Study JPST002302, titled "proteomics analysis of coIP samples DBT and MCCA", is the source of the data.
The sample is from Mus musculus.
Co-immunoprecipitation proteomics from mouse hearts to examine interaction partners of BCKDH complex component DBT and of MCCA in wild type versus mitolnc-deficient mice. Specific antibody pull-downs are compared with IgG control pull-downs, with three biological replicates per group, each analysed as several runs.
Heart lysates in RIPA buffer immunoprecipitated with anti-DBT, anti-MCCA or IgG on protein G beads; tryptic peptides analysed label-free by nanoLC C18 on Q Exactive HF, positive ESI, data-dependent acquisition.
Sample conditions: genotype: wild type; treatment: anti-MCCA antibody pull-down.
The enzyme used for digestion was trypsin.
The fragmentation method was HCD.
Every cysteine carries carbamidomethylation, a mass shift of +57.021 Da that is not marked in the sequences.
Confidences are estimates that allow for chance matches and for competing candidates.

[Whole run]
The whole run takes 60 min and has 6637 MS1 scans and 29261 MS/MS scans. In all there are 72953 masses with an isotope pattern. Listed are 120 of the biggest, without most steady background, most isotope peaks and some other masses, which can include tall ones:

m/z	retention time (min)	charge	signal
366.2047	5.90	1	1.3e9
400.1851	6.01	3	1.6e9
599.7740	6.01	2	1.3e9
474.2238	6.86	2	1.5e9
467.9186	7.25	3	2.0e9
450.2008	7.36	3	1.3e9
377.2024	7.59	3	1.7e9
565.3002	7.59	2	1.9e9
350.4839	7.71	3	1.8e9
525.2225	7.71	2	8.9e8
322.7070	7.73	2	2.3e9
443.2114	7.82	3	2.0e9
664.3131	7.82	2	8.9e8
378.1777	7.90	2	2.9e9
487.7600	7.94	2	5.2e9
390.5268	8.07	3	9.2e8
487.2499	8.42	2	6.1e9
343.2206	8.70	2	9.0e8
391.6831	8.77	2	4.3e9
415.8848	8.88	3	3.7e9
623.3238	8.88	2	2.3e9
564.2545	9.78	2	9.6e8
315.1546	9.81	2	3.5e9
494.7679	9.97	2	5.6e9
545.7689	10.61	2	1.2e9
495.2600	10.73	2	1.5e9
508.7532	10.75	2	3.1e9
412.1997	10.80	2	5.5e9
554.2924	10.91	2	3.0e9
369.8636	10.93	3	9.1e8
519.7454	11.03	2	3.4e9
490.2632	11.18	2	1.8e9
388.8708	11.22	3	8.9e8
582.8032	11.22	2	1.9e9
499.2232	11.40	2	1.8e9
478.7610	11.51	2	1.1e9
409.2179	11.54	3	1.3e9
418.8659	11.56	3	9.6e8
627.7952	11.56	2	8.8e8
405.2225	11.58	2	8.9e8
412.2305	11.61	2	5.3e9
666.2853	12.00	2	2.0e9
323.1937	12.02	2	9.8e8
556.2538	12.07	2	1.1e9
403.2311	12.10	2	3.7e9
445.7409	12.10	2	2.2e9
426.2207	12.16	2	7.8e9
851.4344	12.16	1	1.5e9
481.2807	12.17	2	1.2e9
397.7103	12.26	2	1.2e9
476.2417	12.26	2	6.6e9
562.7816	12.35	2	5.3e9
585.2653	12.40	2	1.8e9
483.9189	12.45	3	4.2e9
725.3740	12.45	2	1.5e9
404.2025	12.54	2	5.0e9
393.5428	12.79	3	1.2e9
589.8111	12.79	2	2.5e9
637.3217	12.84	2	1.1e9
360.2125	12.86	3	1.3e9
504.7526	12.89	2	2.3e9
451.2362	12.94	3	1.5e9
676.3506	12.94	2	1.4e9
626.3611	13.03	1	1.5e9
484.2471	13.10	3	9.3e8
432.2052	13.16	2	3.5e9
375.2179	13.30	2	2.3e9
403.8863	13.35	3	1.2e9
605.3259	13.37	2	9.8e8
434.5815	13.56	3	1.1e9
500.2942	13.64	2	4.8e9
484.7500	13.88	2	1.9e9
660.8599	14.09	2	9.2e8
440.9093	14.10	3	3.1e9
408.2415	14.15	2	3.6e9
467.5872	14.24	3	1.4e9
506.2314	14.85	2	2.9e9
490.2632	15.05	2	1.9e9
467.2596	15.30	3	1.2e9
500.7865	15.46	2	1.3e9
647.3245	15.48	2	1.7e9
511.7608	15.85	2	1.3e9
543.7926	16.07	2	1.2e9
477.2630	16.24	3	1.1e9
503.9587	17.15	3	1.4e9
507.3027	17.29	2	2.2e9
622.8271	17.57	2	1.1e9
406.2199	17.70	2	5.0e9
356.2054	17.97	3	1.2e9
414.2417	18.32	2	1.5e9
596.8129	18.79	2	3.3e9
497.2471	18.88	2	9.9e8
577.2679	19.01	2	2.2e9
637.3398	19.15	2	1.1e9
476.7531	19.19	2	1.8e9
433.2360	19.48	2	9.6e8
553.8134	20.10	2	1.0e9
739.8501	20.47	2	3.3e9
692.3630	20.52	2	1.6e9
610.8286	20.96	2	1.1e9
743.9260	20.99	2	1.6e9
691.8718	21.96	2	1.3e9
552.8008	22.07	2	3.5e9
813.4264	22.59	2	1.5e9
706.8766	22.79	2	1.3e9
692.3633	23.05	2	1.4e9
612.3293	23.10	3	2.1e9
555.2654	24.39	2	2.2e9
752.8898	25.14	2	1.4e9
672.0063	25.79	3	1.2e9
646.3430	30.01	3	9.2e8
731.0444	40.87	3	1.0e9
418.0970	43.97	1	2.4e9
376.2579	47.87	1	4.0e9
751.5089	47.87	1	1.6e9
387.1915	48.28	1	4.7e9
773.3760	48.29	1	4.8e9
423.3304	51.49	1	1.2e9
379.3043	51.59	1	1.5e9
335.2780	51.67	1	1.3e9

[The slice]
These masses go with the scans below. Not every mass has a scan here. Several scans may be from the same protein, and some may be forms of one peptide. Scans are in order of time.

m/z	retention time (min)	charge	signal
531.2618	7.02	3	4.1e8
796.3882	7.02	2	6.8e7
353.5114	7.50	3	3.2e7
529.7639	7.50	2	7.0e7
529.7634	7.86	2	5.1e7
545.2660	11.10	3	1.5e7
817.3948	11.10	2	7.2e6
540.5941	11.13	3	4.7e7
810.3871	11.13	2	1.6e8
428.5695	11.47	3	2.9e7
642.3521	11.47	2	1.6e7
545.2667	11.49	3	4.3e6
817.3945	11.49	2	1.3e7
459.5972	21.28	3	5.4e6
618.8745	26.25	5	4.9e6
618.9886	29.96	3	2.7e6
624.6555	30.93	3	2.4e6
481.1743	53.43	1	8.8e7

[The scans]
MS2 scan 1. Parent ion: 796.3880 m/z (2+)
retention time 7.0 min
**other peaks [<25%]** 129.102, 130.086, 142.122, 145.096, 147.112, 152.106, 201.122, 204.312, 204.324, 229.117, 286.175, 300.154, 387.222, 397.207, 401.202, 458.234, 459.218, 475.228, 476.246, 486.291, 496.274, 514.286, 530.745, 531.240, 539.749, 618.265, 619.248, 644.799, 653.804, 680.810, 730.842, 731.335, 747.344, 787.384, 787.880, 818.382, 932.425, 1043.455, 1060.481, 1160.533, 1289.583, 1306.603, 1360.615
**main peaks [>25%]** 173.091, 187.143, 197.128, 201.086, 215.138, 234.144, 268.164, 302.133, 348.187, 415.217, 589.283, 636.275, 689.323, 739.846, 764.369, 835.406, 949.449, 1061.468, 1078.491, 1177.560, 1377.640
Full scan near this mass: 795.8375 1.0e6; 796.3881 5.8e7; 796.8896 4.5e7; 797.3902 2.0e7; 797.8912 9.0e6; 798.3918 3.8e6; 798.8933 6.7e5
Labelled peaks: 129.102 y1-H2O, 130.086 y1-NH3, 145.096 int TA-CO, 147.112 y1, 173.091 int TA, 187.143 a2, 197.128 b2-H2O, 201.086 int AE, 201.122 int EV-CO, 215.138 b2, 229.117 int EV, 234.144 y2, 268.164 b3-H2O, 286.175 b3, 300.154 int AEV, 302.133 int TAE, 348.187 y3, 387.222 a4, 397.207 b4-H2O, 401.202 int TAEV, 415.217 b4, 458.234 y4-H2O, 459.218 y4-NH3, 475.228 y8^2, 476.246 y4, 486.291 a5, 496.274 b5-H2O, 514.286 b5, 530.745 y9-H2O^2, 531.240 y9-NH3^2, 539.749 y9^2, 589.283 y10^2, 618.265 y5-H2O, 619.248 y5-NH3, 636.275 y5, 644.799 y11-H2O^2, 653.804 y11^2, 680.810 y12-NH3^2, 689.323 y12^2, 730.842 y13-H2O^2, 731.335 y13-NH3^2, 739.846 y13^2, 747.344 y6-NH3, 764.369 y6, 787.384 precursor-H2O^2, 787.880 precursor-NH3^2, 818.382 y7-NH3, 835.406 y7, 932.425 y8-NH3, 949.449 y8, 1060.481 y9-H2O, 1061.468 y9-NH3, 1078.491 y9, 1160.533 y10-NH3, 1177.560 y10, 1289.583 y11-NH3, 1306.603 y11, 1360.615 y12-NH3, 1377.640 y12
Best match: LTAEVENAKCQNSK (near certain)

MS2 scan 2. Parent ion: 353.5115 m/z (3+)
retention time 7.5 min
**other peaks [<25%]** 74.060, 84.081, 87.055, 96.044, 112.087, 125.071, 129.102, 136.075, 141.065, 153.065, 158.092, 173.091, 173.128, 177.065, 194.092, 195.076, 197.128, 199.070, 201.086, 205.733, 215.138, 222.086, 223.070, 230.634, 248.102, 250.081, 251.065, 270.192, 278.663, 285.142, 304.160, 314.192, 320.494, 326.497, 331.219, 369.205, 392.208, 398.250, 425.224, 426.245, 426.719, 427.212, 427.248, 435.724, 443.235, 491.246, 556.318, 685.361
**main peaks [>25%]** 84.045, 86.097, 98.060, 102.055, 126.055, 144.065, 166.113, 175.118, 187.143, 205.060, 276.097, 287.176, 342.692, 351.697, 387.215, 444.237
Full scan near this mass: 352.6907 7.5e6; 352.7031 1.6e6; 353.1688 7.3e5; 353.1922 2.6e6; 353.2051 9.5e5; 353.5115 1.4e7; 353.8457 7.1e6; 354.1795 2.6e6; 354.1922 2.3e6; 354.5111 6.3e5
Labelled peaks: 84.045 a1, 86.097 Imm-L/I, 102.055 Imm-E, 112.087 Imm-R-NH3, 158.092 y1-NH3, 173.091 int AE-CO, 175.118 y1, 199.070 b2, 201.086 int AE, 230.634 y3^2, 270.192 int LR, 278.663 y4-NH3^2, 287.176 y4^2, 304.160 y2, 342.692 y5-H2O^2, 351.697 y5^2, 387.215 y6^2, 443.235 y3-NH3, 556.318 y4-NH3, 685.361 y5-NH3
Best match: (-17.03)-QSSAELRER (near certain)
From: DNA-directed RNA polymerase II subunit GRINL1A (Polr2m, Q6P6I6)

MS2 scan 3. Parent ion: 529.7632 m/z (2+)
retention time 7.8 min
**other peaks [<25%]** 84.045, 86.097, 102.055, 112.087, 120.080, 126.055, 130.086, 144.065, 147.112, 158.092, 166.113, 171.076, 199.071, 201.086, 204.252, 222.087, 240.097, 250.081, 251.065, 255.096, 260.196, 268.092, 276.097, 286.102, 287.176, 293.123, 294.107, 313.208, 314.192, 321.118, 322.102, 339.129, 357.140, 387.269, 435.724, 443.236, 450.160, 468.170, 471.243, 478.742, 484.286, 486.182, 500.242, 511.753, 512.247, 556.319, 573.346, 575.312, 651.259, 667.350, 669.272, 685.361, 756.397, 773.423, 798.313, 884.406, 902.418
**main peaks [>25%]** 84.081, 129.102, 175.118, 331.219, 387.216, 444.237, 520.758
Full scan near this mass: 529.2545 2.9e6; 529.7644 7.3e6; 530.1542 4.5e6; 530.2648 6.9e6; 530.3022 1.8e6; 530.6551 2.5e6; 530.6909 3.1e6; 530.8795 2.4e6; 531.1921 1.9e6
The same neutral mass as scan 2, in a different charge state and at about the same time. The peaks in common include that scan's b2, y1, y4^2 and y6^2.
Labelled peaks: 84.045 a1, 86.097 Imm-L/I, 102.055 Imm-E, 112.087 Imm-R-NH3, 158.092 y1-NH3, 171.076 a2, 175.118 y1, 199.071 b2, 201.086 int AE, 268.092 b3-H2O, 286.102 b3, 287.176 y4^2, 339.129 b4-H2O, 357.140 b4, 387.216 y6^2, 443.236 y3-NH3, 468.170 b5-H2O, 486.182 b5, 520.758 precursor-H2O^2, 556.319 y4-NH3, 573.346 y4, 685.361 y5-NH3, 756.397 y6-NH3, 773.423 y6, 884.406 b8
Best match: (-17.03)-QSSAELRER (likely) or (-17.03)-QSSAELERR (long shot)
Two adjacent residues could be the other way round.
From: DNA-directed RNA polymerase II subunit GRINL1A (Polr2m, Q6P6I6), if the peptide is right

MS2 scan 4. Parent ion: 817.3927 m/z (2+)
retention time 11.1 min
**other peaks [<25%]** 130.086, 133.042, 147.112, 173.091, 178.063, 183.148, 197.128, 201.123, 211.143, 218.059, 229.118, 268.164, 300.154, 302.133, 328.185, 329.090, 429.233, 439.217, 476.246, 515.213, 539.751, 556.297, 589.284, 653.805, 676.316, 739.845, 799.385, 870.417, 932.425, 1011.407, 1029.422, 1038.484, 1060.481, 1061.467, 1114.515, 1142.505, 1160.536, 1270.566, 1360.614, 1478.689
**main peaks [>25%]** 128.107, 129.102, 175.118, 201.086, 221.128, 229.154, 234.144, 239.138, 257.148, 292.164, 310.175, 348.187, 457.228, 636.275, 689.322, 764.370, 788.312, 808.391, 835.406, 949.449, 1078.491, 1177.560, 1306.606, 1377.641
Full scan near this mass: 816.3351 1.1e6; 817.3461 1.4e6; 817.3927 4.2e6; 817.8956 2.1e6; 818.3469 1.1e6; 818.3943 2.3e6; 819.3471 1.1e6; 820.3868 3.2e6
Against scan 1, the neutral mass is about 42.01 Da heavier. The peaks in common include scan 1's y9^2, y10, y10^2, y11, y11^2, y12, y12^2 and y13^2. Shifted by that mass: that scan's b2 to 257.148, b3 to 328.185, b4 to 457.228, b5 to 556.297.
Labelled peaks: 128.107 a1, 129.102 y1-H2O, 130.086 y1-NH3, 133.042 Imm-C(cam), 147.112 y1, 173.091 int TA, 201.086 int AE, 201.123 int EV-CO, 229.118 int EV, 229.154 a2, 234.144 y2, 239.138 b2-H2O, 257.148 b2, 300.154 int AEV, 302.133 int TAE, 310.175 b3-H2O, 328.185 b3, 348.187 y3, 429.233 a4, 439.217 b4-H2O, 457.228 b4, 476.246 y4, 539.751 y9^2, 556.297 b5, 589.284 y10^2, 636.275 y5, 653.805 y11^2, 689.322 y12^2, 739.845 y13^2, 764.370 y6, 799.385 b7, 808.391 precursor-H2O^2, 835.406 y7, 870.417 b8, 932.425 y8-NH3, 949.449 y8, 1060.481 y9-H2O, 1061.467 y9-NH3, 1078.491 y9, 1160.536 y10-NH3, 1177.560 y10, 1306.606 y11, 1360.614 y12-NH3, 1377.641 y12, 1478.689 y13
Best match: (+42.01)-LTAEVENAKCQNSK (very likely)

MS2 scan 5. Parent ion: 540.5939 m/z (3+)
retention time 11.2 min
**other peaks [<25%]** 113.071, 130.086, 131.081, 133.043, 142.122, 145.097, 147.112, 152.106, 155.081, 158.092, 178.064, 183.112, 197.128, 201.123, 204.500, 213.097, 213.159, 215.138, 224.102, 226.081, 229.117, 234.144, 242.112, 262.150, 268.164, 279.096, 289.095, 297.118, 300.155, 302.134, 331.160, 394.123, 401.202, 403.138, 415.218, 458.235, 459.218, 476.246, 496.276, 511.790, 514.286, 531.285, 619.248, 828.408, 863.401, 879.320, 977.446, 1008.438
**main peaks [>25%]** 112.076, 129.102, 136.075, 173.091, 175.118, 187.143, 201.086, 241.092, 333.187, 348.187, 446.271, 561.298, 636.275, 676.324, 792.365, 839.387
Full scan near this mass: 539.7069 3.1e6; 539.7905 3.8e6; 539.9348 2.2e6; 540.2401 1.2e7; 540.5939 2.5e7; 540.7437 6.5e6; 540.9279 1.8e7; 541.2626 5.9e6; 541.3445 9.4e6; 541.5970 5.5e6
Compared with scan 1, the neutral mass is about 28.00 Da heavier. The peaks in common include that scan's b2, b4, b5, y1, y2, y3, y4 and y5. Moved by the same mass: that scan's y6 to 792.365, y7 to 863.401, y8 to 977.446.
Labelled peaks: 129.102 y1-H2O, 130.086 y1-NH3, 133.043 Imm-C(cam), 147.112 y1, 187.143 a2, 197.128 b2-H2O, 215.138 b2, 234.144 y2, 268.164 b3-H2O, 300.155 int AEV, 302.134 int TAE, 331.160 y3-NH3, 348.187 y3, 401.202 int TAEV, 403.138 int CQN, 415.218 b4, 458.235 y4-H2O, 459.218 y4-NH3, 476.246 y4, 496.276 b5-H2O, 514.286 b5, 619.248 y5-NH3, 636.275 y5, 792.365 y6, 828.408 b8, 863.401 y7, 977.446 y8
Best match: LTAEVENAK(+27.99)CQNSK (very likely)

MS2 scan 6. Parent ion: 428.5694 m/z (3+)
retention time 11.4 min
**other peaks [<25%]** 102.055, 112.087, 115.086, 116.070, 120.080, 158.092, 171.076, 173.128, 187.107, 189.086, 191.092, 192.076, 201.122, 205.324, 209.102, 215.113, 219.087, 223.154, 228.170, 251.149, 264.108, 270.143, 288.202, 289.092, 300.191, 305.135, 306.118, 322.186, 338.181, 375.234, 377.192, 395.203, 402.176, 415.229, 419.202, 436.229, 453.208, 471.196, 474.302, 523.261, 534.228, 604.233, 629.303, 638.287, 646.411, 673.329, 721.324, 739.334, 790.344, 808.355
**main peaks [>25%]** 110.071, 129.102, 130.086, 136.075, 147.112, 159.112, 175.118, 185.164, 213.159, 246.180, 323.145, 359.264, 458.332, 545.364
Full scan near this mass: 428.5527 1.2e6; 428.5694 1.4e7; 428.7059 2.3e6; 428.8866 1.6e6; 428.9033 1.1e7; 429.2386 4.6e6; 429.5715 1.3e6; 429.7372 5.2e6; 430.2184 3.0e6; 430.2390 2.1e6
Labelled peaks: 110.071 Imm-H, 129.102 y1-H2O, 130.086 y1-NH3, 147.112 y1, 158.092 a2, 159.112 int SV-CO, 171.076 int TS-H2O, 173.128 int IS-CO, 185.164 int VI-CO, 187.107 int SV, 189.086 int TS, 201.122 int IS, 209.102 int AH, 213.159 int VI, 223.154 int HI-CO, 228.170 y2-H2O, 246.180 y2, 251.149 int HI, 300.191 int SVI, 305.135 b3-H2O, 306.118 b3-NH3, 322.186 int AHI, 323.145 b3, 338.181 int HIS, 359.264 y3, 419.202 b4-NH3, 436.229 b4, 453.208 int HISD, 458.332 y4, 523.261 b5, 545.364 y5, 638.287 b6, 646.411 y6, 721.324 b7-H2O, 739.334 b7, 808.355 b8-H2O
Best match: NAHISDTSVIVK (near certain)

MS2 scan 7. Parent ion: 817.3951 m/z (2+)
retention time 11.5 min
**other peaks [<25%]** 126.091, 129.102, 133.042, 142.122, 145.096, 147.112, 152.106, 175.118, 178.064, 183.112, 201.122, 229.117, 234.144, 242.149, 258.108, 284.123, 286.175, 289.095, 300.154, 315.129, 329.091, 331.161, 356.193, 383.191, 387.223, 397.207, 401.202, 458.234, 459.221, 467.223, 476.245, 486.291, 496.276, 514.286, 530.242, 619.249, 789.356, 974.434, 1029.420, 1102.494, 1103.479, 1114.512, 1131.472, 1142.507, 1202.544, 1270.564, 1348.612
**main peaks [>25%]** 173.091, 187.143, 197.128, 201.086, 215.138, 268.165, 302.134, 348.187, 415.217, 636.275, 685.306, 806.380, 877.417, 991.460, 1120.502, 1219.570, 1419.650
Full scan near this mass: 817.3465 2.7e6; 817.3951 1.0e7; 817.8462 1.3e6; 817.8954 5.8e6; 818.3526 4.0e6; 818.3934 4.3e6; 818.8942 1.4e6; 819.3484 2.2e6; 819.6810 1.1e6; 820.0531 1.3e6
The same precursor as scan 4 and at about the same time. A modification may sit on another residue here, which would move the fragments between the two sites. Shared peaks include that scan's y1, y2, y3, y4 and y5.
Labelled peaks: 126.091 Imm-K(ac)-NH3, 129.102 y1-H2O, 133.042 Imm-C(cam), 145.096 int TA-CO, 147.112 y1, 173.091 int TA, 187.143 a2, 197.128 b2-H2O, 201.086 int AE, 201.122 int EV-CO, 215.138 b2, 229.117 int EV, 234.144 y2, 242.149 int AK(+42.01), 268.165 b3-H2O, 284.123 int TAE-H2O, 286.175 b3, 289.095 int CQ, 300.154 int AEV, 302.134 int TAE, 315.129 int ENA, 331.161 y3-NH3, 348.187 y3, 356.193 int NAK(+42.01), 387.223 a4, 397.207 b4-H2O, 401.202 int TAEV, 415.217 b4, 458.234 y4-H2O, 459.221 y4-NH3, 476.245 y4, 486.291 a5, 496.276 b5-H2O, 514.286 b5, 619.249 y5-NH3, 636.275 y5, 789.356 y6-NH3, 806.380 y6, 877.417 y7, 974.434 y8-NH3, 991.460 y8, 1102.494 y9-H2O, 1103.479 y9-NH3, 1120.502 y9, 1202.544 y10-NH3, 1219.570 y10, 1348.612 y11, 1419.650 y12
Best match: LTAEVENAK(+42.01)CQNSK (very likely)

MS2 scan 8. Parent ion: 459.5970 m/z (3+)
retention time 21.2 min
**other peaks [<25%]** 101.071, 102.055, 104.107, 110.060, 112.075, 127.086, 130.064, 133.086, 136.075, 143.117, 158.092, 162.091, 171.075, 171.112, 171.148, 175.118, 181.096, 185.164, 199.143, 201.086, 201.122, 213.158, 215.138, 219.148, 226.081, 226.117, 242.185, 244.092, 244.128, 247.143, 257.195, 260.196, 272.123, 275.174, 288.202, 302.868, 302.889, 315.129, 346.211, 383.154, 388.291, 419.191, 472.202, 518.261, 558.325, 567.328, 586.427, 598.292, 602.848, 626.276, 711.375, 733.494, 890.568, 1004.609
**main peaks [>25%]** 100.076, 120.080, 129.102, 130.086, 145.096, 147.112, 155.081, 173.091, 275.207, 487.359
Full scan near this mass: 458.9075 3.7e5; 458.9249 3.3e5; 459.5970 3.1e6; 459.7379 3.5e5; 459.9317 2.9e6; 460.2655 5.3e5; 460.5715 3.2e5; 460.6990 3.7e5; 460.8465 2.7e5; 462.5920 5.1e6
Labelled peaks: 102.055 Imm-E, 120.080 Imm-F, 129.102 y1-H2O, 130.086 y1-NH3, 145.096 a2, 147.112 y1, 155.081 b2-H2O, 173.091 b2, 185.164 int VL-CO, 201.086 int AE, 213.158 int VL, 219.148 int FV-CO, 226.081 int EN-H2O, 226.117 b3-H2O, 242.185 int LK, 244.092 int EN, 244.128 b3, 247.143 int FV, 257.195 y2-H2O, 272.123 int AAE, 275.207 y2, 315.129 int AEN, 388.291 y3, 558.325 y9-H2O^2, 567.328 y9^2, 602.848 y10^2, 890.568 y7, 1004.609 y8
Best match: TAAENE(+14.02)FVLLKK (likely) or ATLENDFVVLKK (long shot)
More than one sequence is compatible with the scan.
From: Keratin, type II cytoskeletal 7 (Krt7, Q9DCV7) (or a close relative), if the peptide is right

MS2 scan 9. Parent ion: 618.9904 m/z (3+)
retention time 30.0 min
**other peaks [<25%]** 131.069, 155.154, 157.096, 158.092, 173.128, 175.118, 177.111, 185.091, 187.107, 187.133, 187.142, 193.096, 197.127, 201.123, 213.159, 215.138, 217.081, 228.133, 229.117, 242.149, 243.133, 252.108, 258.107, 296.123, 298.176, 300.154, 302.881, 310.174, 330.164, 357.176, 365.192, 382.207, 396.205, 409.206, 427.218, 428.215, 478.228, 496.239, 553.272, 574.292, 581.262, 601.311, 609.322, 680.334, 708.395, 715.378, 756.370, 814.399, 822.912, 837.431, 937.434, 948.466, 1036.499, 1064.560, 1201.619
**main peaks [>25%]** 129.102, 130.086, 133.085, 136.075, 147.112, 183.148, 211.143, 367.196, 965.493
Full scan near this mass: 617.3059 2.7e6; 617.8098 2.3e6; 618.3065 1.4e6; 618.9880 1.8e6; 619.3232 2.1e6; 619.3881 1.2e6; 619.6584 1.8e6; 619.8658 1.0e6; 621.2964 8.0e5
Labelled peaks: 129.102 y1-H2O, 130.086 y1-NH3, 136.075 Imm-Y, 147.112 y1, 183.148 a2, 201.123 int EV-CO, 211.143 b2, 213.159 int VL, 215.138 int EL-CO, 217.081 int SE, 228.133 int LN, 229.117 int EV, 243.133 int EL, 252.108 int NH, 258.107 int QE, 298.176 b3, 300.154 int LEG, 310.174 y2, 330.164 int SEL, 357.176 int ELN, 365.192 int LNH, 367.196 y3, 396.205 b7^2, 409.206 b4-H2O, 427.218 b4, 478.228 y4-H2O, 496.239 y4, 574.292 b10^2, 601.311 y10^2, 609.322 y5, 708.395 y6, 814.399 y14-NH3^2, 822.912 y14^2, 837.431 y7, 948.466 y8-NH3, 965.493 y8, 1064.560 y9, 1201.619 y10
Best match: (+26.02)-LASELNHVQEVLEGYK (very likely)

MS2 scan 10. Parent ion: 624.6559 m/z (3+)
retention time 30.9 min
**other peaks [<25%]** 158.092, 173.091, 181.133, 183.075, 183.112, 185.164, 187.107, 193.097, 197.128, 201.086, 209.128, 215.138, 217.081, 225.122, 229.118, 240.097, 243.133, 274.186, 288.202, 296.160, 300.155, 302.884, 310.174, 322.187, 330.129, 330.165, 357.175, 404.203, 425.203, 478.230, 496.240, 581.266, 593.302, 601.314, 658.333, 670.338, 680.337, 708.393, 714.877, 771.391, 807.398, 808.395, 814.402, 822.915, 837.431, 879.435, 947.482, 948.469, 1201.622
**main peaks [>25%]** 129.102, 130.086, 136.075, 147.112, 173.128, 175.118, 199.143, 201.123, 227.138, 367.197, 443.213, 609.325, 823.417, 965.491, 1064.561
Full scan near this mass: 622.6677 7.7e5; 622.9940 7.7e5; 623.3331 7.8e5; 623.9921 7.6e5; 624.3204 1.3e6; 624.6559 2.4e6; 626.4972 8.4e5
Against scan 9, this peptide measures about 17.00 Da heavier. The peaks in common include scan 9's y5, y6, y7, y8, y9, y10, y10^2 and y14^2.
Labelled peaks: 129.102 a1, 130.086 y1-NH3, 136.075 Imm-Y, 147.112 y1, 201.123 int EV-CO, 215.138 int EL-CO, 217.081 int SE, 225.122 int EL-H2O, 229.118 int EV, 243.133 int EL, 296.160 y5-H2O^2, 300.155 int LEG, 310.174 y2, 330.165 int SEL, 357.175 int ELN, 367.197 y3, 478.230 y4-H2O, 496.240 y4, 601.314 y10^2, 609.325 y5, 658.333 y11^2, 708.393 y6, 714.877 y12^2, 808.395 b7, 814.402 y14-NH3^2, 822.915 y14^2, 837.431 y7, 947.482 y8-H2O, 948.469 y8-NH3, 965.491 y8, 1064.561 y9, 1201.622 y10
Best match: (+43.01)-LASELNHVQEVLEGYK (very likely)

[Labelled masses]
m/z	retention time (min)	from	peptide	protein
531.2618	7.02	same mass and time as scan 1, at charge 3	LTAEVENAKCQNSK	-
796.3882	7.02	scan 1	LTAEVENAKCQNSK	-
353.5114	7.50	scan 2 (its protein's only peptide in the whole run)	(-17.03)-QSSAELRER	Polr2m (rests on one peptide)
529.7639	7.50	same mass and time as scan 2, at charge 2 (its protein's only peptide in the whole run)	(-17.03)-QSSAELRER	Polr2m (rests on one peptide)
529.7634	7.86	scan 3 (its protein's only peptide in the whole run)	(-17.03)-QSSAELRER (uncertain)	Polr2m, if the peptide is right (rests on one peptide)
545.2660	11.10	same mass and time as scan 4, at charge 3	(+42.01)-LTAEVENAKCQNSK	-
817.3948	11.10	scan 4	(+42.01)-LTAEVENAKCQNSK	-
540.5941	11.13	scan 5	LTAEVENAK(+27.99)CQNSK	-
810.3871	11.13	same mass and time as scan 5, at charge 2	LTAEVENAK(+27.99)CQNSK	-
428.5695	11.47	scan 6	NAHISDTSVIVK	-
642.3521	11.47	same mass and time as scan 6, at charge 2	NAHISDTSVIVK	-
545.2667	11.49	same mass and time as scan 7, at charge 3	LTAEVENAK(+42.01)CQNSK	-
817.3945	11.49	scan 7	LTAEVENAK(+42.01)CQNSK	-
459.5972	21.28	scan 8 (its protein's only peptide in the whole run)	TAAENE(+14.02)FVLLKK (uncertain)	Krt7 (or a close relative), if the peptide is right (rests on one peptide)
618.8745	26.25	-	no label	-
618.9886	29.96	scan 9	(+26.02)-LASELNHVQEVLEGYK	-
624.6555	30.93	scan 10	(+43.01)-LASELNHVQEVLEGYK	-
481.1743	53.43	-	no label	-